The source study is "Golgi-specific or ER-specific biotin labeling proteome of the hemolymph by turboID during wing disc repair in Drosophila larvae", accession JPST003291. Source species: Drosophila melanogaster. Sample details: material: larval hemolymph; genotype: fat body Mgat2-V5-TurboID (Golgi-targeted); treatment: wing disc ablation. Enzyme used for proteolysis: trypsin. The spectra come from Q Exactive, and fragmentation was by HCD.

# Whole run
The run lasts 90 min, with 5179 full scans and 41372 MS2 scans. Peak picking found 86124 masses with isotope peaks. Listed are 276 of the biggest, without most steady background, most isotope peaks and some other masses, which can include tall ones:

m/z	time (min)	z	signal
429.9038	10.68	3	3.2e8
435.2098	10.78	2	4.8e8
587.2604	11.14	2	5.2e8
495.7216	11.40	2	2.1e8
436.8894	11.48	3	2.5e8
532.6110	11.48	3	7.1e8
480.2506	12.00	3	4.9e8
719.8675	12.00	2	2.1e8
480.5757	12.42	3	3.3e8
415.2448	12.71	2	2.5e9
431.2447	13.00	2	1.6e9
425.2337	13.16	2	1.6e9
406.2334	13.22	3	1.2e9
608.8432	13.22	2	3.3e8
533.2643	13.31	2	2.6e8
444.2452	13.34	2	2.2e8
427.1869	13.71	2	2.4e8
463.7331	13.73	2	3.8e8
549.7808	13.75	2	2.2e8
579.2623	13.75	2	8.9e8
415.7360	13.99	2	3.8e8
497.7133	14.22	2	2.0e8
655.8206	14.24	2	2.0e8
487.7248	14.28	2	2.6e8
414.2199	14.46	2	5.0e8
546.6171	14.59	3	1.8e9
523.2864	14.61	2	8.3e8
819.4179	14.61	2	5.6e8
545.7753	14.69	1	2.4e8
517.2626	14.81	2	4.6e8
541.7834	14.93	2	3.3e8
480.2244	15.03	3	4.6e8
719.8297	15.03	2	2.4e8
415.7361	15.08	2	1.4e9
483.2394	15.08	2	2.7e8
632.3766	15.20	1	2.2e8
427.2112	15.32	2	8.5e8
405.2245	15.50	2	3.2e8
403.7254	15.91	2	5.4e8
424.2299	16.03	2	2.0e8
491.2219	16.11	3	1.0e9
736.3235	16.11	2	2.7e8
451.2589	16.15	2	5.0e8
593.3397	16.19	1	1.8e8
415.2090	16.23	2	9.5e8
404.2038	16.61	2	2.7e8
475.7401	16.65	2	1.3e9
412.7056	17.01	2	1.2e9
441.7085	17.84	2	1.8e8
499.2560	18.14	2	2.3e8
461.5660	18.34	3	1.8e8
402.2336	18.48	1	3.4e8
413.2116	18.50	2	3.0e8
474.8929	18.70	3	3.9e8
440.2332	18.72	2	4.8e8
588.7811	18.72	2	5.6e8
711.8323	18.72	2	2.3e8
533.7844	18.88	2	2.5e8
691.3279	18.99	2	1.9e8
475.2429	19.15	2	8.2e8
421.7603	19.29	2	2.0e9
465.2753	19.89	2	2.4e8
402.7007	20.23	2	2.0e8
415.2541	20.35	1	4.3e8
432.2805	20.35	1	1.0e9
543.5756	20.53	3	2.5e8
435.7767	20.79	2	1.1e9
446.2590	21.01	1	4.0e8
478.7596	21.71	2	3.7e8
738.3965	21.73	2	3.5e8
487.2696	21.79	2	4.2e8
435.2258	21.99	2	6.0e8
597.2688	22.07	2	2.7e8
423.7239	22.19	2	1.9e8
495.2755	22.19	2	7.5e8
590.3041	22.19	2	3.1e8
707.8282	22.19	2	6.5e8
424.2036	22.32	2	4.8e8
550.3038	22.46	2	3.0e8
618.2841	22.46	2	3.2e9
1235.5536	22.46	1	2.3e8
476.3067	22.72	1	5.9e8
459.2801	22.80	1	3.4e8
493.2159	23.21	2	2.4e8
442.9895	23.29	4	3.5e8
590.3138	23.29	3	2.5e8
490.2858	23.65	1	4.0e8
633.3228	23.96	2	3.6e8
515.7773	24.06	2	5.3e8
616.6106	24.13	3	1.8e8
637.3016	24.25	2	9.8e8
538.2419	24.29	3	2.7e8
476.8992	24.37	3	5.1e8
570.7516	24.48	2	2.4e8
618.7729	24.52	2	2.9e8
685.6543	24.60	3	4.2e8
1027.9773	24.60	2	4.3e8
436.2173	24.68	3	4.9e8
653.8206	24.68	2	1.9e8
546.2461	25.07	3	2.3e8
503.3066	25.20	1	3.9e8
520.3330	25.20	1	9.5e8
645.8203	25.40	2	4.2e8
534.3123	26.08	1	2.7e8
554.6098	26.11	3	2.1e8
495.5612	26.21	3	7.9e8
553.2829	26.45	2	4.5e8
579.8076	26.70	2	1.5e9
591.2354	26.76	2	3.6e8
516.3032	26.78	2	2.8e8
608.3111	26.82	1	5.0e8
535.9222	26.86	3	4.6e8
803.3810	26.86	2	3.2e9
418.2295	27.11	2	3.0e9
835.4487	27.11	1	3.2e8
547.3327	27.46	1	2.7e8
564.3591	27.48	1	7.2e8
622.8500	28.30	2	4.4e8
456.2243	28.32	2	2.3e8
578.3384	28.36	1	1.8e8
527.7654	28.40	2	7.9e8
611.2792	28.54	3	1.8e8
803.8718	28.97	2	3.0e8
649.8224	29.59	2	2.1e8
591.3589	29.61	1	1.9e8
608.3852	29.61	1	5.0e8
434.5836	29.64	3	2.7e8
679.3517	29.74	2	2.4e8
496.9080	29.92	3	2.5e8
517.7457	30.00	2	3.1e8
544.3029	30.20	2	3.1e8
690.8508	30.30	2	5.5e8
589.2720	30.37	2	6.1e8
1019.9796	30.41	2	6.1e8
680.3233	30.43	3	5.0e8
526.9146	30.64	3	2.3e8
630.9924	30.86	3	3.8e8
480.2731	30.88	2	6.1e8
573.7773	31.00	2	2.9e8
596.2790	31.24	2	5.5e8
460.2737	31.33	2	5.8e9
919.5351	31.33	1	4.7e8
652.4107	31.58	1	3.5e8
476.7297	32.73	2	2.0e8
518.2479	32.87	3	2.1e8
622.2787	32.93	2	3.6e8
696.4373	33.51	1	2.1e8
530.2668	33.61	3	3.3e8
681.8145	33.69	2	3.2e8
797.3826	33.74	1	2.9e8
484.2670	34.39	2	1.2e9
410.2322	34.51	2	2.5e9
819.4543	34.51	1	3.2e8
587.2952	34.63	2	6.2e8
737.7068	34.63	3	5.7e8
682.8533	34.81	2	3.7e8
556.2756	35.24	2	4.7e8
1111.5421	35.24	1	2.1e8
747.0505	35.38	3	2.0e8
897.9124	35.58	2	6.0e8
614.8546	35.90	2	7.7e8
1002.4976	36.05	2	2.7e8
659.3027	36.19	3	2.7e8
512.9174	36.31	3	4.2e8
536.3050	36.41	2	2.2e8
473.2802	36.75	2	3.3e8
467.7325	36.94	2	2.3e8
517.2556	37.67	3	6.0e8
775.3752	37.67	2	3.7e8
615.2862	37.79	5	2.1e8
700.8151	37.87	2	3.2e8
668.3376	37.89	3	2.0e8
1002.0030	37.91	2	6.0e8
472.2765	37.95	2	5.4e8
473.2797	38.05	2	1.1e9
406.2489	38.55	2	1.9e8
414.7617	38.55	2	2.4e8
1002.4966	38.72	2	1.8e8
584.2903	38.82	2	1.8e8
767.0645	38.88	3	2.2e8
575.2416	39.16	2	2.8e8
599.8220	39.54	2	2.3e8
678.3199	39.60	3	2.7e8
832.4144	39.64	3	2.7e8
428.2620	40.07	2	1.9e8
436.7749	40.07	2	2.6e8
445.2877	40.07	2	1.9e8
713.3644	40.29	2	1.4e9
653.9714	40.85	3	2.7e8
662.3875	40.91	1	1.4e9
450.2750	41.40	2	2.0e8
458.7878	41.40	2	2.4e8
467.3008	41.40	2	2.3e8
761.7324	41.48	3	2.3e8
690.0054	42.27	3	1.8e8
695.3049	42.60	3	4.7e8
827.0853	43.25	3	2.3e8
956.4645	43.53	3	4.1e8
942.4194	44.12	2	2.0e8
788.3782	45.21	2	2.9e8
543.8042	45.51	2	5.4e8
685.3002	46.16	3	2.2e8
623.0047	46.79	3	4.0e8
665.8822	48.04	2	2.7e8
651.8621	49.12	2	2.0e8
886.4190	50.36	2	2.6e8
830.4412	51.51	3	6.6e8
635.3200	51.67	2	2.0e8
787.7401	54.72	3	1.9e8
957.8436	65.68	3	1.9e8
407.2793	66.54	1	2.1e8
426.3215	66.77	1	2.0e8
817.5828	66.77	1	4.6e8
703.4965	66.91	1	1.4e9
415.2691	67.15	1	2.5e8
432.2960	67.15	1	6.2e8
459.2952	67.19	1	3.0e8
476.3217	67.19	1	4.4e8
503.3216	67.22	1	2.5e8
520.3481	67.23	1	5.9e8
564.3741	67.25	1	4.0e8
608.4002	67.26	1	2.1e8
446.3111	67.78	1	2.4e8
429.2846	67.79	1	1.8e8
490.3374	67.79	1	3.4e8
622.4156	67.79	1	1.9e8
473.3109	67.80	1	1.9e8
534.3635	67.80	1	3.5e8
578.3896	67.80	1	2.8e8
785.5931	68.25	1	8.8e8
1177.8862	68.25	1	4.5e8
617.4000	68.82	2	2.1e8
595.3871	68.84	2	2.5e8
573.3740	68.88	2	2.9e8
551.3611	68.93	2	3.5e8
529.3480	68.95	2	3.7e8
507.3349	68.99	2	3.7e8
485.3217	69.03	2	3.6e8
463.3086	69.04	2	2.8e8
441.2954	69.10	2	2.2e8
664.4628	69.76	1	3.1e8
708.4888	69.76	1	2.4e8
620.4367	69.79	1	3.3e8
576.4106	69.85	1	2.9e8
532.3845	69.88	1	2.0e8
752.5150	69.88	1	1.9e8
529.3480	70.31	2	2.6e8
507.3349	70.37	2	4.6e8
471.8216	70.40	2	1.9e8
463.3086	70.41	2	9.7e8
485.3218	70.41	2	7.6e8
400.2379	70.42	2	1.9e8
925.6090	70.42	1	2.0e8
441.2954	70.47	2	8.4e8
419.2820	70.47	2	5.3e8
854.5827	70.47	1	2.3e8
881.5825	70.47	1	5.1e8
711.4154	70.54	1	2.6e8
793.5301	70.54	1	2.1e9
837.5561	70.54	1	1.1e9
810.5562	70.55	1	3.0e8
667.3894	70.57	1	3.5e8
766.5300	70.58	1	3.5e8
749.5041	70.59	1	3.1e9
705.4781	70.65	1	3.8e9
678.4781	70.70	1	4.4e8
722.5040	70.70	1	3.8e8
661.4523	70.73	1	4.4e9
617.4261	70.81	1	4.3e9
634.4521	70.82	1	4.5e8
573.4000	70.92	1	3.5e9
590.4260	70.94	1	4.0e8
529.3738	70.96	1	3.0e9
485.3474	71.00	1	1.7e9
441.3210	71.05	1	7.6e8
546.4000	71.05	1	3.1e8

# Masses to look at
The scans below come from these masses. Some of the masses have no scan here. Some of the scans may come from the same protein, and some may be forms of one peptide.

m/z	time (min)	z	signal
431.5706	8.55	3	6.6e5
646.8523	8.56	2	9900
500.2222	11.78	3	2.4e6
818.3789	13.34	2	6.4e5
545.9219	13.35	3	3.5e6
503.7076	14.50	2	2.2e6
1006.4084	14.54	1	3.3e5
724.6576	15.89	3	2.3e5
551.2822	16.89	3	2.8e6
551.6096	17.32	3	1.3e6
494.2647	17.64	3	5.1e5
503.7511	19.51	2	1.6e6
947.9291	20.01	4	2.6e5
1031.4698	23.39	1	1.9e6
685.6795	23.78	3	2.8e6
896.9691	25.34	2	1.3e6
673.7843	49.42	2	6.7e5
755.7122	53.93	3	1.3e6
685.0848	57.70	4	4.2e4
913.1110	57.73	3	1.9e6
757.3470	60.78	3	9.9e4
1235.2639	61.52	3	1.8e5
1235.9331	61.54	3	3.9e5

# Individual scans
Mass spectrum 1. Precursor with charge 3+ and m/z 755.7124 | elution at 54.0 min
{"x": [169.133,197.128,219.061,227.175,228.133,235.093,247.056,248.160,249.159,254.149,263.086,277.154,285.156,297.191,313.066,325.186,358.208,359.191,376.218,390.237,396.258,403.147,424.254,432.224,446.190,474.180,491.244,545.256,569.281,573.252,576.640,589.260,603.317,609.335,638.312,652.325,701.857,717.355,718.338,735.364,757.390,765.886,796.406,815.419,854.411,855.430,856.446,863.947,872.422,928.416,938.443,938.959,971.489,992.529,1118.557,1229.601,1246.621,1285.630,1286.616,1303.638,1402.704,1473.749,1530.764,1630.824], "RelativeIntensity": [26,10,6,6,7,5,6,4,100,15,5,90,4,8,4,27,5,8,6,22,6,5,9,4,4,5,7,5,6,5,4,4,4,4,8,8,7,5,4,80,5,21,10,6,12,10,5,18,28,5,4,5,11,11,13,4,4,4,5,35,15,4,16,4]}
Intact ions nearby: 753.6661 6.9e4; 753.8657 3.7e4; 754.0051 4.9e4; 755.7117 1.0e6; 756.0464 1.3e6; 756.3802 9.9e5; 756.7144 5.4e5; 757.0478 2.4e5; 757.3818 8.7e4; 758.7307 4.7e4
Peak labels:
- int(PV-CO), 169.133
- int(PV), 197.128
- int(C[+45.9877]P-CO), 219.061
- int(LL), 227.175
- int(VGA), 228.133
- int(LC[+45.9877]-CO), 235.093
- int(C[+45.9877]P), 247.056
- y_2, 248.160
- a_2, 249.159
- int(PVG), 254.149
- int(LC[+45.9877]), 263.086
- b_2, 277.154
- int(VGQ), 285.156
- int(PVGA), 325.186
- y_3-H2O, 358.208
- y_3-NH3, 359.191
- y_3, 376.218
- b_3, 390.237
- int(C[+45.9877]PVG), 403.147
- int(PVGAV), 424.254
- int(VGQF), 432.224
- y_4, 491.244
- int(PFDQT), 589.260
- y_5, 638.312
- y_11²⁺, 652.325
- y_12²⁺, 701.857
- y_6-NH3, 718.338
- b_14²⁺, 765.886
- y_15²⁺, 815.419
- y_7-H2O, 854.411
- y_16-NH3²⁺, 855.430
- y_16²⁺, 863.947
- y_7, 872.422
- y_17²⁺, 938.443
- y_8, 971.489
- y_9, 1118.557
- y_10-NH3, 1229.601
- y_10, 1246.621
- y_11-H2O, 1285.630
- y_11-NH3, 1286.616
- y_11, 1303.638
- y_12, 1402.704
- y_13, 1473.749
- b_14, 1530.764
Possible identities:
1. YLLC[+45.9877]PVGAVGQFVHPFDQTK (confidence 90%)
Source protein: Tequila, isoform G (teq, Q9VSU2)

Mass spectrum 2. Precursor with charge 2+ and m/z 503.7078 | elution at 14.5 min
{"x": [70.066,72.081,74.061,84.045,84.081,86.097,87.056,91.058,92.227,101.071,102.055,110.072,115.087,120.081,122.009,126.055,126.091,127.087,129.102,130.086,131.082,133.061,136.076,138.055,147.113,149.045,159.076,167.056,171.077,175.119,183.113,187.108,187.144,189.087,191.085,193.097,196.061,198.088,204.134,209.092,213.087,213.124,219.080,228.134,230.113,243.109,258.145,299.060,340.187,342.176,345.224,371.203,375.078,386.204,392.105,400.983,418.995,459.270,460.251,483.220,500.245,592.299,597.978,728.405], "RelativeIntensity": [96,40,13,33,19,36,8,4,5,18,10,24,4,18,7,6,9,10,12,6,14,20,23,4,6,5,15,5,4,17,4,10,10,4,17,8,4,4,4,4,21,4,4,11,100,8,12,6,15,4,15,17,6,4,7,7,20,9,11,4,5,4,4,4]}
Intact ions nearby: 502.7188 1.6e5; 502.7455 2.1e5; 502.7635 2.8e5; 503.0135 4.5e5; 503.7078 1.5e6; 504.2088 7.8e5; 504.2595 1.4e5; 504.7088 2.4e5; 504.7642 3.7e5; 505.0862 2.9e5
Peak labels:
- immonium P, 70.066
- immonium V, 72.081
- immonium Q-NH3, 84.045
- immonium N, 87.056
- immonium Q, 101.071
- a_2, 131.082
- y_1, 133.061
- b_2, 159.076
- y_2-NH3, 213.087
- y_2, 230.113
- b_3, 258.145
- int(VQN), 342.176
- b_4, 386.204
- int(QNC[+45.9877]), 392.105
- b_5-NH3, 483.220
- b_5, 500.245
Possible identities:
1. SAVQNC[+45.9877]QPN (confidence 85%)
2. other (confidence 15%)
Source protein: Tequila, isoform G (teq, Q9VSU2)

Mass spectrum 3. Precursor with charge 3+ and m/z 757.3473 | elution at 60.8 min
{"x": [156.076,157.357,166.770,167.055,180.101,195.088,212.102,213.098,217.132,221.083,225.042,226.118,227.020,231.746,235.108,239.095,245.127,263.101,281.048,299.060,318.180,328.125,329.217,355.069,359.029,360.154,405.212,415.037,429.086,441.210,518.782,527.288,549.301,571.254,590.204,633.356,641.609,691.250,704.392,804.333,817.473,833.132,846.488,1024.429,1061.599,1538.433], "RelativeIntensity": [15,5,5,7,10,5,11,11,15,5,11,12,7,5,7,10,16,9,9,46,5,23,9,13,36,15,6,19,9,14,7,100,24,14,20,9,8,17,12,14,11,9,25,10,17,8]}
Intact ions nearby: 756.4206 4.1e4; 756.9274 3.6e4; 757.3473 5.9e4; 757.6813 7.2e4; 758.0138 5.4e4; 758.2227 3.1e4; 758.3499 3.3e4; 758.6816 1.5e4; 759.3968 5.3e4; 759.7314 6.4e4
Peak labels:
- y_1, 156.076
- y_2-H2O, 195.088
- y_4-H2O²⁺, 212.102
- y_2, 213.098
- b_3-H2O, 226.118
- int(GLF), 318.180
- y_3, 328.125
- int(PFD), 360.154
- int(SGLF), 405.212
- y_4, 441.210
- y_5, 590.204
- y_6, 691.250
- y_7, 804.333
- y_9, 1024.429
Possible identities:
1. VSGLFPNPFDATGYLTC[+45.9877]IDGH (confidence 90%)
Source protein: a variant or close relative of Tequila, isoform G (teq, Q9VSU2)

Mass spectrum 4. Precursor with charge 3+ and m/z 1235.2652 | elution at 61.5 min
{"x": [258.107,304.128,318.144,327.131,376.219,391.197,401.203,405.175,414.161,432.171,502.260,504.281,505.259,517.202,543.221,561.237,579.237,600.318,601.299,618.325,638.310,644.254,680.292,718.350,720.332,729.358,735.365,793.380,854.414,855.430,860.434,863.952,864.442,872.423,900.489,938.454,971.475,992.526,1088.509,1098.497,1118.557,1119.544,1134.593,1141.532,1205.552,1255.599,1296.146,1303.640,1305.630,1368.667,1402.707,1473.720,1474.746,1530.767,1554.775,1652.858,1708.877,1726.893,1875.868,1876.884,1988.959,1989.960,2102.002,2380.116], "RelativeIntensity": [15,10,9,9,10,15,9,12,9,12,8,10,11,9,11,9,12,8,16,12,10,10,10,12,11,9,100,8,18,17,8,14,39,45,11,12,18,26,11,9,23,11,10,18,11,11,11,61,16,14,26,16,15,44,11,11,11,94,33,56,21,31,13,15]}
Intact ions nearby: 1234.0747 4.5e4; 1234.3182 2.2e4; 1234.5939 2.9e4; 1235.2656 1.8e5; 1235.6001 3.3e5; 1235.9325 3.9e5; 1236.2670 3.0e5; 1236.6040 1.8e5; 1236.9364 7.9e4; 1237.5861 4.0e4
Relative to scan 1, this peptide measures about 1438.66 Da heavier. Shared peaks include that scan's y_7, y_8, y_9, y_11, y_12, y_13, y_16²⁺ and y_17²⁺.
Peak labels:
- b_3-H2O, 258.107
- y_3, 376.219
- int(NYL), 391.197
- int(SAEI), 401.203
- b_5-H2O, 432.171
- int(NYLL), 504.281
- b_6-H2O, 579.237
- y_5, 638.310
- b_7-H2O, 680.292
- y_6-NH3, 718.350
- y_6, 735.365
- y_7-H2O, 854.414
- y_16-NH3²⁺, 855.430
- y_16²⁺, 863.952
- y_7, 872.423
- y_17²⁺, 938.454
- y_8, 971.475
- b_11, 1098.497
- y_9, 1118.557
- y_11, 1303.640
- y_12, 1402.707
- y_13, 1473.720
- y_14, 1530.767
- y_16-H2O, 1708.877
- y_16, 1726.893
- y_17, 1875.868
- y_17 iso1, 1876.884
- y_18, 1988.959
- y_18 iso1, 1989.960
Possible identities:
1. TSSSSFTSAEIQVNYLLC[+45.9877]PVGAVGQFVHPFDQTK (confidence 90%)
Source protein: Tequila, isoform G (teq, Q9VSU2)

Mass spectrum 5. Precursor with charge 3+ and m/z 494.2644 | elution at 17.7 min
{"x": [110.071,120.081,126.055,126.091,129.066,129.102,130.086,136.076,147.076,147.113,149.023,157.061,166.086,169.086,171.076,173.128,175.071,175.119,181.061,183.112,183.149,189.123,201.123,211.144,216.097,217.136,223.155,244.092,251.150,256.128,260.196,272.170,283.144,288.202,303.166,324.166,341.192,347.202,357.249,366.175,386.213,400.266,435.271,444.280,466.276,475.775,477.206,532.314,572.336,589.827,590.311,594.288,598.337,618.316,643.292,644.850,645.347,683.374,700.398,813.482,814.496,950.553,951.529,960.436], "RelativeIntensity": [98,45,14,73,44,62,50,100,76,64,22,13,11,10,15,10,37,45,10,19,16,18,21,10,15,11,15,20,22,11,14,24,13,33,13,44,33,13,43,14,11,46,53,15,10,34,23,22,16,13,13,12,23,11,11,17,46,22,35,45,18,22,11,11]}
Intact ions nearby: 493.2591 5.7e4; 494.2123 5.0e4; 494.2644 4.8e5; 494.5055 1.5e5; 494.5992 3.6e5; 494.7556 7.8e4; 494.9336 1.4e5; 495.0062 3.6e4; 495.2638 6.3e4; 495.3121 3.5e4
Peak labels:
- immonium H, 110.071
- y_1-H2O, 129.102
- y_1-NH3, 130.086
- a_2, 147.076
- y_1, 147.113
- b_2-H2O, 157.061
- b_2, 175.071
- y_2, 260.196
- y_3, 357.249
- int(DIH), 366.175
- y_4, 444.280
- y_8²⁺, 475.775
- y_9²⁺, 532.314
- y_5, 572.336
- y_10²⁺, 589.827
- y_11-H2O²⁺, 644.850
- y_11-NH3²⁺, 645.347
- y_6-NH3, 683.374
- y_6, 700.398
- y_7, 813.482
- y_8, 950.553
Possible identities:
1. SSQDIHIQQSPLK (confidence 99%)
Source protein: a variant or close relative of Tequila, isoform G (teq, Q9VSU2)

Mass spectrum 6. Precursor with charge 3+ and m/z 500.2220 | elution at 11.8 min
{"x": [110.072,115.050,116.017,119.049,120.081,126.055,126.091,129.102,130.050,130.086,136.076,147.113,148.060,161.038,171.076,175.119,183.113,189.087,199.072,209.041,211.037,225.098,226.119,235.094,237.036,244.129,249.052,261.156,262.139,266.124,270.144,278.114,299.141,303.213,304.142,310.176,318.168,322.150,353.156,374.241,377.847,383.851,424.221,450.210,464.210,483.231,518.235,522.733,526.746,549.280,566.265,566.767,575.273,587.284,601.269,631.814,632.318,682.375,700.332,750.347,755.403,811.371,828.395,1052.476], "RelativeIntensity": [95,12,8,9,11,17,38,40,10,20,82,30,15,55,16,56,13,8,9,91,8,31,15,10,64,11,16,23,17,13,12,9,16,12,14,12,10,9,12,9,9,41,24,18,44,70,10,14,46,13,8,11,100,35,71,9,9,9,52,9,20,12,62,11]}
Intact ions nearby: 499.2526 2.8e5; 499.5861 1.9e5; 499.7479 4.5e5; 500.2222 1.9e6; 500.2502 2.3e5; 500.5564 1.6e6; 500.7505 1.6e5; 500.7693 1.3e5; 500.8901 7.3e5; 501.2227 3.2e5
Peak labels:
- immonium H, 110.072
- y_1, 175.119
- a_2, 209.041
- int(SH), 225.098
- b_2, 237.036
- int(HQ), 266.124
- int(PSH-H2O), 304.142
- int(PSH), 322.150
- int(SHQ), 353.156
- y_10³⁺, 383.851
- int(PSHQ), 450.210
- y_4, 464.210
- y_8²⁺, 483.231
- y_9²⁺, 526.746
- int(PSHQV), 549.280
- y_10-H2O²⁺, 566.265
- y_10-H2O²⁺ iso1, 566.767
- y_10²⁺, 575.273
- y_5, 601.269
- y_11²⁺, 631.814
- y_11²⁺ iso1, 632.318
- y_6, 700.332
- y_7-NH3, 811.371
- y_7, 828.395
Possible identities:
1. SC[+45.9877]LPSHQVHSSDR (confidence 90%)
Source protein: a variant or close relative of Tequila, isoform G (teq, Q9VSU2)

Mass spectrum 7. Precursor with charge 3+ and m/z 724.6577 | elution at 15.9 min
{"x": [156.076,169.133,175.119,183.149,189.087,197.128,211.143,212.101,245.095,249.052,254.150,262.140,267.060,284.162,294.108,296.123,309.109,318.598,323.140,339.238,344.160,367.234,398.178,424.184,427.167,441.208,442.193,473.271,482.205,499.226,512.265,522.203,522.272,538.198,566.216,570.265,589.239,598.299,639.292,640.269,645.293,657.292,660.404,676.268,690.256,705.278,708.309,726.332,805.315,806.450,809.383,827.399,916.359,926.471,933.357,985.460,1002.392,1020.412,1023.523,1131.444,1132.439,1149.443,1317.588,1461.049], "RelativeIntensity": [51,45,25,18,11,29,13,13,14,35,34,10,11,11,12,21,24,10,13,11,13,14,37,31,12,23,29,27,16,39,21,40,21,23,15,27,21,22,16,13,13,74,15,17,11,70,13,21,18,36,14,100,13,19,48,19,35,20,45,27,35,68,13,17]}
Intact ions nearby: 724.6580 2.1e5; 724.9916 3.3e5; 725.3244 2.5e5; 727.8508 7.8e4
Peak labels:
- y_1, 156.076
- int(PV-CO), 169.133
- int(PV), 197.128
- int(PVG), 254.150
- int(ATGN), 344.160
- int(PVGL), 367.234
- y_4, 398.178
- int(QSEP), 442.193
- y_5-NH3, 482.205
- y_5, 499.226
- y_11²⁺, 512.265
- b_11-H2O²⁺, 566.216
- y_6, 570.265
- b_6, 589.239
- y_7-H2O, 639.292
- y_7-NH3, 640.269
- y_7, 657.292
- b_7, 676.268
- b_8, 805.315
- y_9-H2O, 809.383
- y_9, 827.399
- b_9-NH3, 916.359
- y_10, 926.471
- b_9, 933.357
- b_10-H2O, 1002.392
- b_10, 1020.412
- y_11, 1023.523
- b_11-H2O, 1131.444
- b_11-H2O iso1, 1132.439
- b_11, 1149.443
Possible identities:
1. SGSGYHSEQSEPVGLSATGNAH (confidence 99%)
Source protein: Tequila, isoform G (teq, Q9VSU2)

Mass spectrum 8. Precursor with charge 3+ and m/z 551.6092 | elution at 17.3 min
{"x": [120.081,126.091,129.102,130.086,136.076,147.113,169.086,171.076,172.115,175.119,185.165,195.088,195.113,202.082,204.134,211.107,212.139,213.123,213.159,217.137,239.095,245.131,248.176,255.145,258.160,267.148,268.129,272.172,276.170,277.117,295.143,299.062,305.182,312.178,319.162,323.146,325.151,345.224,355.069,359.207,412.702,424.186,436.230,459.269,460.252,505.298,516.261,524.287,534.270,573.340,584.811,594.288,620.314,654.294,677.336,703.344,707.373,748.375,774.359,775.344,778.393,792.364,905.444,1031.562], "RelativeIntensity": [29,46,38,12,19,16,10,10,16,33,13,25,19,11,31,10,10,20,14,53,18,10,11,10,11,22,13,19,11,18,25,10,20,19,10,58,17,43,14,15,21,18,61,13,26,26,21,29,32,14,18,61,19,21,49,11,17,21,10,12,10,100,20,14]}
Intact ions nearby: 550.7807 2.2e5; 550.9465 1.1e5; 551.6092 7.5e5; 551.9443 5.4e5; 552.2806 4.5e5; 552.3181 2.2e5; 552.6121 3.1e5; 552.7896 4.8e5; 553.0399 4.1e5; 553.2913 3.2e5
Peak labels:
- immonium Y, 136.076
- y_1, 175.119
- b_2, 195.088
- y_2-NH3, 255.145
- b_5²⁺, 267.148
- y_2, 272.172
- b_3, 323.146
- b_4, 436.230
- b_5-NH3, 516.261
- b_6, 620.314
- y_6, 677.336
- b_7, 748.375
- y_7-NH3, 775.344
- y_7, 792.364
- y_8, 905.444
Possible identities:
1. GHQIPSQIN[+0.9840]GGYQPR (confidence 99%)
Source protein: a variant or close relative of Tequila, isoform G (teq, Q9VSU2)

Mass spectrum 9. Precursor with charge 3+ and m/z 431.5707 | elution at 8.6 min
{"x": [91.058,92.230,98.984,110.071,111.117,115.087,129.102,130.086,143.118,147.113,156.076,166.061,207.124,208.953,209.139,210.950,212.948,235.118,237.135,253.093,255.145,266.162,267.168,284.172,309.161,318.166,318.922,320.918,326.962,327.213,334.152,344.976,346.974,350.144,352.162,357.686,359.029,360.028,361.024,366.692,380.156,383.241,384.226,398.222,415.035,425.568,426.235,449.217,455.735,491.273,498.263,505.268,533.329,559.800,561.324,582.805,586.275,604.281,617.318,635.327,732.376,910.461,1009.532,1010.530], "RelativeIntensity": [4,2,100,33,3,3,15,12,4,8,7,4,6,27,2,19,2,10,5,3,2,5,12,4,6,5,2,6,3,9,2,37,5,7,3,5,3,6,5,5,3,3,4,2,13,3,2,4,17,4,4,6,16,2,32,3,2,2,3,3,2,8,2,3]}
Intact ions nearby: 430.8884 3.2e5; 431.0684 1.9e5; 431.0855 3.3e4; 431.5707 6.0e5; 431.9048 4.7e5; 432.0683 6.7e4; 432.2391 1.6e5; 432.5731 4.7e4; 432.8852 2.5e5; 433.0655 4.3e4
Peak labels:
- immonium H, 110.071
- y_1-H2O, 129.102
- y_1-NH3, 130.086
- a_2, 143.118
- y_1, 147.113
- y_2-H2O, 266.162
- y_2, 284.172
- y_5-H2O²⁺, 309.161
- y_5²⁺, 318.166
- b_3, 327.213
- int(PHD), 350.144
- int(HDV), 352.162
- y_6-H2O²⁺, 357.686
- y_6²⁺, 366.692
- y_3, 383.241
- b_7²⁺, 398.222
- precursor-H2O³⁺, 425.568
- b_8²⁺, 455.735
- y_4, 498.263
- b_9²⁺, 505.268
- a_5, 533.329
- b_5, 561.324
- int(PHDVH), 586.275
- y_5-H2O, 617.318
- y_5, 635.327
- y_6, 732.376
- b_8, 910.461
- b_9, 1009.532
Possible identities:
1. GLRPHPHDVHK (confidence 99%)
Source protein: Tequila, isoform G (teq, Q9VSU2)

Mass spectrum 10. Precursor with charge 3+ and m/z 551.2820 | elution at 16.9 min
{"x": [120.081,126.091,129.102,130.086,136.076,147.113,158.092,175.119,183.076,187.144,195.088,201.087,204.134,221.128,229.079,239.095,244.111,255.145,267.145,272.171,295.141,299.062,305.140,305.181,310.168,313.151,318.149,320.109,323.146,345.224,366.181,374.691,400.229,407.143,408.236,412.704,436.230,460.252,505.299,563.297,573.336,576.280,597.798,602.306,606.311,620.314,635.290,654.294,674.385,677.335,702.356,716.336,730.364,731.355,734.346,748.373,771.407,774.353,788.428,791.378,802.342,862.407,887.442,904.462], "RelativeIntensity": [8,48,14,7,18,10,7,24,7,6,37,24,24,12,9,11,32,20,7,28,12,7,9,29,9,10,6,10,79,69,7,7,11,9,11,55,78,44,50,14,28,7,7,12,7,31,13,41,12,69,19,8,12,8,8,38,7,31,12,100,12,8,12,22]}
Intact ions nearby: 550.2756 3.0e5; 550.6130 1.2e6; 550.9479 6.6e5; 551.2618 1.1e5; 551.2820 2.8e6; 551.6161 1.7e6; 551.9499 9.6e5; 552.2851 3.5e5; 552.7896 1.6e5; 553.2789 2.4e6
Relative to scan 8, this peptide measures about 0.98 Da lighter. Shared peaks include scan 8's b_3, b_4, b_5²⁺, b_6, b_7, y_1, y_2 and y_6. Shifted by that mass: that scan's y_7 to 791.378, y_8 to 904.462.
Peak labels:
- immonium Y, 136.076
- y_1-NH3, 158.092
- y_1, 175.119
- b_2, 195.088
- y_2-NH3, 255.145
- b_5²⁺, 267.145
- y_2, 272.171
- int(PSQ-H2O), 295.141
- int(PSQ), 313.151
- b_3, 323.146
- b_7-NH3²⁺, 366.181
- b_7²⁺, 374.691
- y_3, 400.229
- a_4, 408.236
- b_4, 436.230
- y_4, 563.297
- b_6-H2O, 602.306
- b_6, 620.314
- y_6, 677.335
- b_7-H2O, 730.364
- b_7, 748.373
- y_7-NH3, 774.353
- y_7, 791.378
- y_8-NH3, 887.442
- y_8, 904.462
Possible identities:
1. GHQIPSQINGGYQPR (confidence 99%)
Source protein: a variant or close relative of Tequila, isoform G (teq, Q9VSU2)

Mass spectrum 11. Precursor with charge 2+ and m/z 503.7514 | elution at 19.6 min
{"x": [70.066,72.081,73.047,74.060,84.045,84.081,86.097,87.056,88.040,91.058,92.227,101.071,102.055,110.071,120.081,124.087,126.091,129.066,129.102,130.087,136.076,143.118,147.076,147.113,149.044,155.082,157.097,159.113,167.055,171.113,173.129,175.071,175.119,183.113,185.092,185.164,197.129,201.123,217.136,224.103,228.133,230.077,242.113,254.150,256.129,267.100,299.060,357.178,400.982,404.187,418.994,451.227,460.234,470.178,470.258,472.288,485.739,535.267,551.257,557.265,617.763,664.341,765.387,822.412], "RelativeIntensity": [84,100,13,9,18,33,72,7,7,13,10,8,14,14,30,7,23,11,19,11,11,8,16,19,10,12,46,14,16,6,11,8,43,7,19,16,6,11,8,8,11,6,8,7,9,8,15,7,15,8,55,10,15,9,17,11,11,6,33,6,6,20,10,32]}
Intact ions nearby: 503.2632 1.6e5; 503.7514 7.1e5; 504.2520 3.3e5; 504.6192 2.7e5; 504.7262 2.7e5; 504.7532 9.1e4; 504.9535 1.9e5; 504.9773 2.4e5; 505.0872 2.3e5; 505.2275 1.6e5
Peak labels:
- immonium P, 70.066
- immonium T, 74.060
- immonium L/I, 86.097
- immonium N, 87.056
- immonium D, 88.040
- immonium F, 120.081
- a_2, 157.097
- y_1, 175.119
- b_2, 185.092
- b_3-H2O, 224.103
- b_3, 242.113
- int(PGT), 256.129
- y_3, 404.187
- y_8-H2O²⁺, 451.227
- y_8²⁺, 460.234
- y_4, 551.257
- y_5, 664.341
- y_6, 765.387
- y_7, 822.412
Possible identities:
1. SPGTLFNDR (confidence 99%)
Source protein: Tequila, isoform G (teq, Q9VSU2)

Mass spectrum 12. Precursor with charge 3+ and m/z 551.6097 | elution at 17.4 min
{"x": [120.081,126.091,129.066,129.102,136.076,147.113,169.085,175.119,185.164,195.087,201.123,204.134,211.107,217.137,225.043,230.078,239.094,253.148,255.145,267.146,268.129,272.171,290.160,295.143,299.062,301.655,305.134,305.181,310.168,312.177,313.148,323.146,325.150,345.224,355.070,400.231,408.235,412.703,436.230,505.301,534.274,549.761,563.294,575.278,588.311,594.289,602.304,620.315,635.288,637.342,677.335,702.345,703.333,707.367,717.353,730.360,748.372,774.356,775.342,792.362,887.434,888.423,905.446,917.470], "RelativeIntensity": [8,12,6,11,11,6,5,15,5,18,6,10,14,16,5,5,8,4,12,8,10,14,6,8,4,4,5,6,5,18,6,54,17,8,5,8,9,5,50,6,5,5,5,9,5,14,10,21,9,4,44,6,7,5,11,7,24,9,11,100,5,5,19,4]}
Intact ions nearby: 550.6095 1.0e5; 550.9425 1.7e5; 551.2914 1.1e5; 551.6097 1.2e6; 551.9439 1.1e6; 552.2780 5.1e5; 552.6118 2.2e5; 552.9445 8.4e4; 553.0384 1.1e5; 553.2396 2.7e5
The same precursor as scan 8 and at about the same time. The peaks in common include that scan's b_5²⁺, b_6, b_7, y_1, y_2, y_6, y_7 and y_8.
Peak labels:
- immonium Y, 136.076
- y_1, 175.119
- b_2, 195.087
- int(N[+0.9840]GG), 230.078
- y_2-NH3, 255.145
- b_5²⁺, 267.146
- y_2, 272.171
- b_6-H2O²⁺, 301.655
- b_3-H2O, 305.134
- int(PSQ), 313.148
- b_3, 323.146
- y_3, 400.231
- a_4, 408.235
- b_4, 436.230
- y_4, 563.294
- b_6-H2O, 602.304
- b_6, 620.315
- y_6, 677.335
- b_7-H2O, 730.360
- b_7, 748.372
- y_7-NH3, 775.342
- y_7, 792.362
- y_8-NH3, 888.423
- y_8, 905.446
Possible identities:
1. GHQIPSQIN[+0.9840]GGYQPR (confidence 90%)
Source protein: a variant or close relative of Tequila, isoform G (teq, Q9VSU2)

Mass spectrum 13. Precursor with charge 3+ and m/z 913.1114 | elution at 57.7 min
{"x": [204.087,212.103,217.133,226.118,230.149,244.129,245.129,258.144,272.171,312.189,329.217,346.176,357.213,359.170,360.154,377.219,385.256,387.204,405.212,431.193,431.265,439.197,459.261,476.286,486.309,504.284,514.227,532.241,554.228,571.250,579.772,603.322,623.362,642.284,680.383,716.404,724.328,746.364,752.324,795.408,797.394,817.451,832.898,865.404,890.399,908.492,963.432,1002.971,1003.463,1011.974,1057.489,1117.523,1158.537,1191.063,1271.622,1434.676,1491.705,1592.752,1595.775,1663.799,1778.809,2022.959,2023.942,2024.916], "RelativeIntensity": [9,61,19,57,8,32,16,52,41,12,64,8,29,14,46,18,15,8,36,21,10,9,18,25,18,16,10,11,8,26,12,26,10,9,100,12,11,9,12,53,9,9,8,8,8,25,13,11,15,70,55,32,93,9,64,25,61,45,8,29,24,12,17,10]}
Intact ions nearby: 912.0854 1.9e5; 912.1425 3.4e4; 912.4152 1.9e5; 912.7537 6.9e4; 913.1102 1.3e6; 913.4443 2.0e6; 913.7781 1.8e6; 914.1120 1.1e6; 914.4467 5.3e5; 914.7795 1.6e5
Against scan 3, this peptide measures about 467.29 Da heavier. Moved by the same mass: scan 3's y_1 to 623.362 (y_5 here), y_2 to 680.383 (y_6 here), y_3 to 795.408 (y_7 here), y_4 to 908.492 (y_8 here), y_5 to 1057.489 (y_9 here).
Peak labels:
- int(PN), 212.103
- int(FP-CO), 217.133
- b_3-H2O, 226.118
- b_3, 244.129
- int(FP), 245.129
- int(SGL), 258.144
- y_2, 272.171
- y_5²⁺, 312.189
- a_4, 329.217
- b_4, 357.213
- int(FPN), 359.170
- int(PFD), 360.154
- y_3, 385.256
- int(SGLF), 405.212
- int(PFDA), 431.193
- a_5, 476.286
- y_4, 486.309
- b_5, 504.284
- int(PFDAT), 532.241
- int(PNPFD), 571.250
- y_10²⁺, 579.772
- y_5, 623.362
- int(PNPFDA), 642.284
- y_6, 680.383
- y_13²⁺, 746.364
- y_7, 795.408
- y_8, 908.492
- y_18-H2O²⁺, 1002.971
- y_18-NH3²⁺, 1003.463
- y_18²⁺, 1011.974
- y_9, 1057.489
- y_20²⁺, 1117.523
- y_10, 1158.537
- y_21²⁺, 1191.063
- y_11, 1271.622
- y_12, 1434.676
- y_13, 1491.705
- y_14, 1592.752
- y_15, 1663.799
- y_16, 1778.809
Possible identities:
1. VSGLFPNPFDATGYLTC[+45.9877]IDGHTLPR (confidence 90%)
Source protein: a variant or close relative of Tequila, isoform G (teq, Q9VSU2)

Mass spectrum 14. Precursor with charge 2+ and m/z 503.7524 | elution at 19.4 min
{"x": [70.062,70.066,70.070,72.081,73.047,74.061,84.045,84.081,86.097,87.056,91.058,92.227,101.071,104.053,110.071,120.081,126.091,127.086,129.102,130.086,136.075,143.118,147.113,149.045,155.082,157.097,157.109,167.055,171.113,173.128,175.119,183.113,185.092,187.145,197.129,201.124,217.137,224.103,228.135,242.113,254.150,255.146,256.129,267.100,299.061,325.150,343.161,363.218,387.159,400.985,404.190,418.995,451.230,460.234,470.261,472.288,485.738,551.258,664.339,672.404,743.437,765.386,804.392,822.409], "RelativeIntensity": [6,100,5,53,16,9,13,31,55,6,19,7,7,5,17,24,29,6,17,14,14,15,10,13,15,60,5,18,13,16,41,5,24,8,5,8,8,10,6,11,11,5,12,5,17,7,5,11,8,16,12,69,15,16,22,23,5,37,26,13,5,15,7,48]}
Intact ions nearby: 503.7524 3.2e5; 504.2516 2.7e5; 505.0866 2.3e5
Same precursor as scan 11 and at about the same time. Recurring here: that scan's b_3, y_1, y_3, y_4, y_5, y_6, y_7 and y_8²⁺.
Peak labels:
- immonium P, 70.066
- immonium T, 74.061
- immonium L/I, 86.097
- immonium N, 87.056
- immonium F, 120.081
- int(PG-CO), 127.086
- int(PG), 155.082
- a_2, 157.097
- y_1-H2O, 157.109
- y_1, 175.119
- b_2, 185.092
- b_3-H2O, 224.103
- b_3, 242.113
- int(PGT), 256.129
- b_4-H2O, 325.150
- b_4, 343.161
- y_3-NH3, 387.159
- y_3, 404.190
- y_8-H2O²⁺, 451.230
- y_8²⁺, 460.234
- y_4, 551.258
- y_5, 664.339
- y_6, 765.386
- y_7-H2O, 804.392
- y_7, 822.409
Possible identities:
1. SPGTLFNDR (confidence 99%)
Source protein: Tequila, isoform G (teq, Q9VSU2)

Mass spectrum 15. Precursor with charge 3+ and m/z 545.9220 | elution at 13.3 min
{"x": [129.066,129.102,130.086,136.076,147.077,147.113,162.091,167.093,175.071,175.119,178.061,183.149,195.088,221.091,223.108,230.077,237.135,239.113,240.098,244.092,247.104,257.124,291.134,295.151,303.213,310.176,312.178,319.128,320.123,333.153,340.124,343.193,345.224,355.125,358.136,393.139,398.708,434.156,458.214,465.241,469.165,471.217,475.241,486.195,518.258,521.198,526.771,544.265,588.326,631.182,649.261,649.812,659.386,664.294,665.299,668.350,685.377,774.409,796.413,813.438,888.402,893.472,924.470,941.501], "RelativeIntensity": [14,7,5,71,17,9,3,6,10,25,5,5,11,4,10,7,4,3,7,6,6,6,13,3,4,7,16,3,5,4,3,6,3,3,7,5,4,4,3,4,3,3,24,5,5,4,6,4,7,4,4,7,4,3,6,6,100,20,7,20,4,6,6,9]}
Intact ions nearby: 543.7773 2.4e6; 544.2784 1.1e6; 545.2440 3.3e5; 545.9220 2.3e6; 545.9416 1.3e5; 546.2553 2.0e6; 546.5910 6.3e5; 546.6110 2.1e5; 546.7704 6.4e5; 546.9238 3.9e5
Peak labels:
- immonium Y, 136.076
- a_2, 147.077
- b_2, 175.071
- y_1, 175.119
- int(YG), 221.091
- int(GGD), 230.077
- int(DQ), 244.092
- int(QQ), 257.124
- y_2-NH3, 295.151
- y_2, 312.178
- b_3-H2O, 320.123
- y_5²⁺, 343.193
- int(GGDQ), 358.136
- int(YGGD), 393.139
- y_6-NH3²⁺, 398.708
- y_3-NH3, 458.214
- y_3, 475.241
- y_8-NH3²⁺, 526.771
- y_4, 588.326
- y_11²⁺, 649.812
- y_5-NH3, 668.350
- y_5, 685.377
- y_6-NH3, 796.413
- y_6, 813.438
- y_7-NH3, 924.470
- y_7, 941.501
Possible identities:
1. SSYGGDQQQPIYHR (confidence 99%)
Source protein: Tequila, isoform G (teq, Q9VSU2)

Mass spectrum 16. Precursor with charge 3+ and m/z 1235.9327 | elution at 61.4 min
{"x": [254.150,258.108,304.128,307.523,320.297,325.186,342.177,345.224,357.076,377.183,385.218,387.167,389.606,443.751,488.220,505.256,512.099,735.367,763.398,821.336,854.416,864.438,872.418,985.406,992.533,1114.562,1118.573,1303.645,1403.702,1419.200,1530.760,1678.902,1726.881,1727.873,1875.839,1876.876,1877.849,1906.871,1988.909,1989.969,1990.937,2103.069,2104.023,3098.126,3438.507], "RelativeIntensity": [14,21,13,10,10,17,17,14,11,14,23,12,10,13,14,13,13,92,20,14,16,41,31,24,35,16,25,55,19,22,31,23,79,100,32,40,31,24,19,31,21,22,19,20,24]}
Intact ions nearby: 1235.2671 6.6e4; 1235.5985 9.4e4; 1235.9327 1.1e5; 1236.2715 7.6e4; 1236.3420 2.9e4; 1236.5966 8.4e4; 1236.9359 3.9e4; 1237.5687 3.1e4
Peak labels:
- int(PVG), 254.150
- b_3-H2O, 258.108
- int(PVGA), 325.186
- int(QVN), 342.177
- int(VNY), 377.183
- y_6, 735.367
- y_7-H2O, 854.416
- y_7, 872.418
- b_10, 985.406
- y_9, 1118.573
- y_11, 1303.645
- y_14, 1530.760
- y_16, 1726.881
- y_16 iso1, 1727.873
Possible identities:
1. TSSSSFTSAEIQVNYLLC[+45.9877]PVGAVGQFVHPFDQTK at M+2 (confidence 60%)
2. other (confidence 40%)
Source protein: Tequila, isoform G (teq, Q9VSU2), if the peptide is right

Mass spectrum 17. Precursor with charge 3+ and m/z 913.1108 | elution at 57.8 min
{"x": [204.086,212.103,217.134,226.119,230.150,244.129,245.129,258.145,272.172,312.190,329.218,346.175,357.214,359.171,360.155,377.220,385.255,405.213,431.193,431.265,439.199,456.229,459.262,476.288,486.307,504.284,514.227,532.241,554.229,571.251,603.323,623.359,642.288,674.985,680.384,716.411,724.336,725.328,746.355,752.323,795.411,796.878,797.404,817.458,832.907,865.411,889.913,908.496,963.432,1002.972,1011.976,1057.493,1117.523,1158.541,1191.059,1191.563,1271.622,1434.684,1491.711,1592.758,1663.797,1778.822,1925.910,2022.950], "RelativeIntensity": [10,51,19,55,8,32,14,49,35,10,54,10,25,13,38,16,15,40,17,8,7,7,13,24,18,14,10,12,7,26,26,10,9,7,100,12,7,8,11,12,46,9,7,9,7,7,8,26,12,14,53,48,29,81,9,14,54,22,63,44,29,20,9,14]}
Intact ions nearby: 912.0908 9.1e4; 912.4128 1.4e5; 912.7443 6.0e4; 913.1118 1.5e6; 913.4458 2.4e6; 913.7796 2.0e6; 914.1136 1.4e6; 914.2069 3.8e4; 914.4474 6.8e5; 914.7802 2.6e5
Same precursor as scan 13 and at about the same time. The peaks in common include that scan's y_13, y_13²⁺, y_14, y_15, y_16, y_18²⁺, y_20²⁺ and y_21²⁺.
Peak labels:
- int(PN), 212.103
- int(FP-CO), 217.134
- b_3-H2O, 226.119
- b_3, 244.129
- int(FP), 245.129
- int(SGL), 258.145
- y_2, 272.172
- int(TLP), 312.190
- a_4, 329.218
- b_4, 357.214
- int(FPN), 359.171
- int(PFD), 360.155
- y_3, 385.255
- int(SGLF), 405.213
- int(PFDA), 431.193
- a_5, 476.288
- y_4, 486.307
- b_5, 504.284
- int(PFDAT), 532.241
- int(PNPFD), 571.251
- y_5, 623.359
- int(PNPFDA), 642.288
- y_6, 680.384
- y_13²⁺, 746.355
- y_7, 795.411
- y_14²⁺, 796.878
- y_16²⁺, 889.913
- y_8, 908.496
- y_18-H2O²⁺, 1002.972
- y_18²⁺, 1011.976
- y_9, 1057.493
- y_20²⁺, 1117.523
- y_10, 1158.541
- y_21²⁺, 1191.059
- y_21²⁺ iso1, 1191.563
- y_11, 1271.622
- y_12, 1434.684
- y_13, 1491.711
- y_14, 1592.758
- y_15, 1663.797
- y_16, 1778.822
- y_18, 2022.950
Possible identities:
1. VSGLFPNPFDATGYLTC[+45.9877]IDGHTLPR (confidence 90%)
Source protein: a variant or close relative of Tequila, isoform G (teq, Q9VSU2)

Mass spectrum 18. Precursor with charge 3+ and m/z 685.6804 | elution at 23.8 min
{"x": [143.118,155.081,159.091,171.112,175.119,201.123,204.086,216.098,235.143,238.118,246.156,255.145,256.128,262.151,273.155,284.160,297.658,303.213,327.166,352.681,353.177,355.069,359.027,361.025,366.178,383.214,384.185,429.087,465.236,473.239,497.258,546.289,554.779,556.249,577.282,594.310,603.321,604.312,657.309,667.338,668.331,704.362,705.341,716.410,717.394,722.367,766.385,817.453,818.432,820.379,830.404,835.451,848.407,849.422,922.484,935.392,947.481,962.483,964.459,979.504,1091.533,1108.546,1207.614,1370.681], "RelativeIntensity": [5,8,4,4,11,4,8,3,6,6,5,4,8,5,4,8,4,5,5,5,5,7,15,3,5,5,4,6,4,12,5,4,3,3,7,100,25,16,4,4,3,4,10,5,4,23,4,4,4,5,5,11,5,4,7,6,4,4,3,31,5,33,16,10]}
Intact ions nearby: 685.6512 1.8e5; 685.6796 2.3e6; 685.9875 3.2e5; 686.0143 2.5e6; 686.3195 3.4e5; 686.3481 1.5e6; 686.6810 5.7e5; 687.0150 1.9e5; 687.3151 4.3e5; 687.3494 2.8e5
Peak labels:
- b_2, 155.081
- y_1, 175.119
- int(SL), 201.123
- int(QS), 216.098
- b_3-H2O, 238.118
- y_2, 246.156
- b_3, 256.128
- y_5²⁺, 297.658
- int(PTQ), 327.166
- y_6-NH3²⁺, 353.177
- b_4-H2O, 366.178
- y_3, 383.214
- b_4, 384.185
- int(STLY), 465.236
- y_4, 497.258
- y_10²⁺, 554.779
- y_5-NH3, 577.282
- y_5, 594.310
- y_11²⁺, 604.312
- b_7-H2O, 667.338
- y_6-NH3, 705.341
- y_6, 722.367
- y_7-NH3, 818.432
- b_8-H2O, 830.404
- y_7, 835.451
- b_8, 848.407
- y_8, 922.484
- b_9, 947.481
- y_9-NH3, 962.483
- y_9, 979.504
- y_10, 1108.546
- y_11, 1207.614
- y_12, 1370.681
Possible identities:
1. GPTQSTLYVEGSLQPNHAR (confidence 99%)
Source protein: a variant or close relative of Tequila, isoform G (teq, Q9VSU2)

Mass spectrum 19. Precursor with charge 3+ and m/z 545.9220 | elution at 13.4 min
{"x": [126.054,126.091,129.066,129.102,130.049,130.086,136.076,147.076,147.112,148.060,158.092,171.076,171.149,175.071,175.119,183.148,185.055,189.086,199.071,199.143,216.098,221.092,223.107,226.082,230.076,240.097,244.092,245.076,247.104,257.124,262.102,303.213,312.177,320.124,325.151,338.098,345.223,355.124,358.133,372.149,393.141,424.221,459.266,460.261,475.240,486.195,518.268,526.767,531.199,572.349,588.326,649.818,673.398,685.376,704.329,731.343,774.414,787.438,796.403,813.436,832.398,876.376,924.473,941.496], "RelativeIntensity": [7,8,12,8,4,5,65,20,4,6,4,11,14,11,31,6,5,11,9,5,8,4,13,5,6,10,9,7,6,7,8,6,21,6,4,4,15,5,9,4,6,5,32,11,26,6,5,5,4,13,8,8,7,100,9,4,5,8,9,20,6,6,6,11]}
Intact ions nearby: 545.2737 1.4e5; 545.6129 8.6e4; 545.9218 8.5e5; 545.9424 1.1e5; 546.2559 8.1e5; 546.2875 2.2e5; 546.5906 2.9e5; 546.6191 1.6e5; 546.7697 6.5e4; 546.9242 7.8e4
Same precursor as scan 15 and at about the same time. Shared peaks include that scan's y_1, y_2, y_3, y_4, y_5, y_6, y_7 and y_11²⁺.
Peak labels:
- immonium Y, 136.076
- a_2, 147.076
- y_1-NH3, 158.092
- b_2, 175.071
- y_1, 175.119
- int(DQ-CO), 216.098
- int(YG), 221.092
- int(GGD), 230.076
- int(DQ), 244.092
- int(QQ), 257.124
- y_2, 312.177
- b_3-H2O, 320.124
- int(GGDQ), 358.133
- int(DQQ), 372.149
- int(YGGD), 393.141
- y_3, 475.240
- y_8-NH3²⁺, 526.767
- y_4, 588.326
- y_11²⁺, 649.818
- y_5, 685.376
- y_12²⁺, 731.343
- y_6-NH3, 796.403
- y_6, 813.436
- y_7-NH3, 924.473
- y_7, 941.496
Possible identities:
1. SSYGGDQQQPIYHR (confidence 99%)
Source protein: Tequila, isoform G (teq, Q9VSU2)

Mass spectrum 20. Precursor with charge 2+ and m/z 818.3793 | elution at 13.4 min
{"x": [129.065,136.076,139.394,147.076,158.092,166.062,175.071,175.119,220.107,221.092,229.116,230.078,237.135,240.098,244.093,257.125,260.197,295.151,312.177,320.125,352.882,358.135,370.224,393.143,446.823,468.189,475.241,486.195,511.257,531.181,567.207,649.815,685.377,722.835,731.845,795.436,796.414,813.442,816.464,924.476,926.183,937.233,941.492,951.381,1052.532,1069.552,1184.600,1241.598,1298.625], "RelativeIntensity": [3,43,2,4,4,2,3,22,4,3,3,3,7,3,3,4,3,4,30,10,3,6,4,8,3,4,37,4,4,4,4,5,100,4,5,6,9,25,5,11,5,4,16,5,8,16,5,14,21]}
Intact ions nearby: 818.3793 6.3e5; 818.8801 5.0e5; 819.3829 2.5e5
The same neutral mass as scan 15, at another charge and at about the same time. The peaks in common include that scan's b_2, y_1, y_2, y_3, y_5, y_6, y_7 and y_11²⁺.
Peak labels:
- immonium Y, 136.076
- a_2, 147.076
- y_1-NH3, 158.092
- b_2, 175.071
- y_1, 175.119
- int(YG), 221.092
- int(GGD), 230.078
- int(DQ), 244.093
- int(QQ), 257.125
- y_2-NH3, 295.151
- y_2, 312.177
- b_3-H2O, 320.125
- int(GGDQ), 358.135
- int(YGGD), 393.143
- y_3, 475.241
- b_6, 567.207
- y_11²⁺, 649.815
- y_5, 685.377
- y_12-NH3²⁺, 722.835
- y_6-NH3, 796.414
- y_6, 813.442
- y_7-NH3, 924.476
- y_7, 941.492
- b_9, 951.381
- y_8-NH3, 1052.532
- y_8, 1069.552
- y_10, 1241.598
- y_11, 1298.625
Possible identities:
1. SSYGGDQQQPIYHR (confidence 99%)
Source protein: Tequila, isoform G (teq, Q9VSU2)

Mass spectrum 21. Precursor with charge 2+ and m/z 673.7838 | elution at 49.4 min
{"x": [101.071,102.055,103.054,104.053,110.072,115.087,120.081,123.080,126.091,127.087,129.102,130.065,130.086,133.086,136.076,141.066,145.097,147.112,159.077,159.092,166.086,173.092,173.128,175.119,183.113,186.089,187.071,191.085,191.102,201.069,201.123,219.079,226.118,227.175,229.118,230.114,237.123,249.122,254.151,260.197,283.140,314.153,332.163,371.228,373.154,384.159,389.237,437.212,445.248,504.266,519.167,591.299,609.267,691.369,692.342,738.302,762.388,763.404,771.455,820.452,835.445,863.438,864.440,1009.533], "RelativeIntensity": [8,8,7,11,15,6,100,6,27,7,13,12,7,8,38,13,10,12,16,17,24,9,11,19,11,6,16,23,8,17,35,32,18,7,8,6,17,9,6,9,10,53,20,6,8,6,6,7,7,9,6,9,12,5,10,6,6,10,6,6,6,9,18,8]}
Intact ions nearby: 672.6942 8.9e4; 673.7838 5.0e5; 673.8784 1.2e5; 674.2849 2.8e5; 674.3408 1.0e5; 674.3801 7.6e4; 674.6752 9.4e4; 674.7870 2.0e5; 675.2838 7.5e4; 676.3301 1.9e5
Peak labels:
- immonium Q, 101.071
- immonium M, 104.053
- immonium F, 120.081
- y_1, 166.086
- a_2, 191.085
- b_2-H2O, 201.069
- b_2, 219.079
- y_2, 237.123
- int(GPQ), 283.140
- b_3-H2O, 314.153
- b_3, 332.163
- int(PQM[+15.9949]), 373.154
- y_3, 384.159
- b_4, 445.248
- y_5, 609.267
- b_7, 738.302
Possible identities:
1. MSILSC[+45.9877]GPQM[+15.9949]AF (confidence 85%)
2. other (confidence 15%)
Source protein: Tequila, isoform G (teq, Q9VSU2)

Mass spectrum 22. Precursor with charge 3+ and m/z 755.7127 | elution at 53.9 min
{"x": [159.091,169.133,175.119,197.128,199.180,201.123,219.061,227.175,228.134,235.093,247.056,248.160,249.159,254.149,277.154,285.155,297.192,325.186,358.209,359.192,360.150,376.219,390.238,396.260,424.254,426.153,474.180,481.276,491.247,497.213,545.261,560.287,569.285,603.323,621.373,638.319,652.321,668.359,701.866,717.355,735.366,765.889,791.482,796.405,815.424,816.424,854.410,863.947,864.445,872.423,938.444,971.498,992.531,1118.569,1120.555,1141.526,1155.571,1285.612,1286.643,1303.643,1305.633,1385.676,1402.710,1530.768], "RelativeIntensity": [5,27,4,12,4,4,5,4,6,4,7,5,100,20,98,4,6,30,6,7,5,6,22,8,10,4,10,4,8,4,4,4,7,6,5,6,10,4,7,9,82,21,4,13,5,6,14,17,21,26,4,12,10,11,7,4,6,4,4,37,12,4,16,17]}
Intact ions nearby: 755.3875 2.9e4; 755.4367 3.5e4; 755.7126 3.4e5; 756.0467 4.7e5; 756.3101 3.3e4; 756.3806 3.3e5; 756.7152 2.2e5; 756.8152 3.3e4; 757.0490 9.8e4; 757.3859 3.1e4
Same precursor as scan 1 and at about the same time. Recurring here: that scan's y_9, y_11, y_11²⁺, y_12, y_12²⁺, y_15²⁺, y_16²⁺ and y_17²⁺.
Peak labels:
- int(PV-CO), 169.133
- int(PV), 197.128
- int(LL-CO), 199.180
- int(C[+45.9877]P-CO), 219.061
- int(LL), 227.175
- int(VGA), 228.134
- int(C[+45.9877]P), 247.056
- y_2, 248.160
- a_2, 249.159
- int(PVG), 254.149
- b_2, 277.154
- int(VGQ), 285.155
- int(PVGA), 325.186
- y_3-H2O, 358.209
- y_3-NH3, 359.192
- y_3, 376.219
- b_3, 390.238
- int(PVGAV), 424.254
- int(PVGAVG), 481.276
- y_4, 491.247
- int(HPFD), 497.213
- y_5, 638.319
- y_11²⁺, 652.321
- y_12²⁺, 701.866
- b_6-H2O, 717.355
- b_6, 735.366
- b_14²⁺, 765.889
- y_15²⁺, 815.424
- y_7-H2O, 854.410
- y_16²⁺, 863.947
- y_16²⁺ iso1, 864.445
- y_7, 872.423
- y_17²⁺, 938.444
- y_8, 971.498
- y_9, 1118.569
- y_11-H2O, 1285.612
- y_11, 1303.643
- y_12-NH3, 1385.676
- y_12, 1402.710
- b_14, 1530.768
Possible identities:
1. YLLC[+45.9877]PVGAVGQFVHPFDQTK (confidence 90%)
Source protein: Tequila, isoform G (teq, Q9VSU2)

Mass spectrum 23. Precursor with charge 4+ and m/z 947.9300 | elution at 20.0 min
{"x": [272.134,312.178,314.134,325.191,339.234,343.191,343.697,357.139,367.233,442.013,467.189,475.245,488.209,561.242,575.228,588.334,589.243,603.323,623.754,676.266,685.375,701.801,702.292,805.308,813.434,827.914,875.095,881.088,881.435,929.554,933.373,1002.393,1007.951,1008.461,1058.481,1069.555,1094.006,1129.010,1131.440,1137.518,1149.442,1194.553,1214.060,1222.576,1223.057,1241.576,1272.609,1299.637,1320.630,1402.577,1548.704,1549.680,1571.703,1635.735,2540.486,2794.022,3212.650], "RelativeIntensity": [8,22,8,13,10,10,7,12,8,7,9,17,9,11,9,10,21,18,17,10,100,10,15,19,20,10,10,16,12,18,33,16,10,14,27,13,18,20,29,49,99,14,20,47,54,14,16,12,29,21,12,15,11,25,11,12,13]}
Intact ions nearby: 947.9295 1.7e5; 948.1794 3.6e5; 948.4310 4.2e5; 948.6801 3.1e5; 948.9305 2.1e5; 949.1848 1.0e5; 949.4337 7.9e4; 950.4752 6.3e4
Against scan 7, the neutral mass is about 1616.74 Da heavier. Recurring here: that scan's b_6, b_7, b_8, b_9 and b_11. Moved by the same mass, divided by the ion's charge: scan 7's y_11²⁺ to 1320.630 (y_25²⁺ here).
Peak labels:
- y_2, 312.178
- int(SEP), 314.134
- y_5²⁺, 343.191
- int(PVGL), 367.233
- b_9²⁺, 467.189
- y_3, 475.245
- a_6, 561.242
- b_11²⁺, 575.228
- y_4, 588.334
- b_6, 589.243
- b_12²⁺, 623.754
- b_7, 676.266
- y_5, 685.375
- b_14²⁺, 701.801
- b_8, 805.308
- y_6, 813.434
- b_9, 933.373
- b_10-H2O, 1002.393
- y_18²⁺, 1007.951
- y_18²⁺ iso1, 1008.461
- y_19²⁺, 1058.481
- y_8, 1069.555
- y_20²⁺, 1094.006
- y_21-NH3²⁺, 1129.010
- b_11-H2O, 1131.440
- y_21²⁺, 1137.518
- b_11, 1149.442
- y_23-NH3²⁺, 1214.060
- y_23²⁺, 1222.576
- y_25²⁺, 1320.630
- b_14, 1402.577
- y_13, 1548.704
- y_14, 1635.735
Possible identities:
1. SGSGYHSEQSEPVGLSATGNAHSSYGGDQQQPIYHR (confidence 99%)
Source protein: Tequila, isoform G (teq, Q9VSU2)

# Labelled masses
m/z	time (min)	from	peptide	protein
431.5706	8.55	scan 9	GLRPHPHDVHK	teq
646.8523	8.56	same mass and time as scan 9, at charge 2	GLRPHPHDVHK	teq
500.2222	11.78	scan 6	SC[+45.9877]LPSHQVHSSDR	a variant or close relative of teq
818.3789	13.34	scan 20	SSYGGDQQQPIYHR	teq
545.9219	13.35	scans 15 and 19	SSYGGDQQQPIYHR	teq
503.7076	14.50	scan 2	SAVQNC[+45.9877]QPN	teq
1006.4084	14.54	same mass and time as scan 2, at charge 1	SAVQNC[+45.9877]QPN	teq
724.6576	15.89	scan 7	SGSGYHSEQSEPVGLSATGNAH	teq
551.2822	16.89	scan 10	GHQIPSQINGGYQPR	a variant or close relative of teq
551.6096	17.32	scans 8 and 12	GHQIPSQIN[+0.9840]GGYQPR	a variant or close relative of teq
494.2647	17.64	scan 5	SSQDIHIQQSPLK	a variant or close relative of teq
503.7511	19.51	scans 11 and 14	SPGTLFNDR	teq
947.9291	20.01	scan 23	SGSGYHSEQSEPVGLSATGNAHSSYGGDQQQPIYHR	teq
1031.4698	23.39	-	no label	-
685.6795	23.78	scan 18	GPTQSTLYVEGSLQPNHAR	a variant or close relative of teq
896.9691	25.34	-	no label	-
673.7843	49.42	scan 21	MSILSC[+45.9877]GPQM[+15.9949]AF	teq
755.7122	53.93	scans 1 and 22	YLLC[+45.9877]PVGAVGQFVHPFDQTK	teq
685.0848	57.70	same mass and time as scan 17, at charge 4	VSGLFPNPFDATGYLTC[+45.9877]IDGHTLPR	a variant or close relative of teq
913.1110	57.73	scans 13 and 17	VSGLFPNPFDATGYLTC[+45.9877]IDGHTLPR	a variant or close relative of teq
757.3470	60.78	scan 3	VSGLFPNPFDATGYLTC[+45.9877]IDGH	a variant or close relative of teq
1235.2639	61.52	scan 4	TSSSSFTSAEIQVNYLLC[+45.9877]PVGAVGQFVHPFDQTK	teq
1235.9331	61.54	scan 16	TSSSSFTSAEIQVNYLLC[+45.9877]PVGAVGQFVHPFDQTK at M+2 (uncertain)	teq, if the peptide is right

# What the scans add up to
- Scans 1, 2, 3, 4, 5, 6, 7, 8, 9, 10, 11, 12, 13, 14, 15, 17, 18, 19, 20, 21, 22 and 23: 15 peptides of Tequila, isoform G (teq, Q9VSU2) or of its close relatives. Scan 16 may belong here too.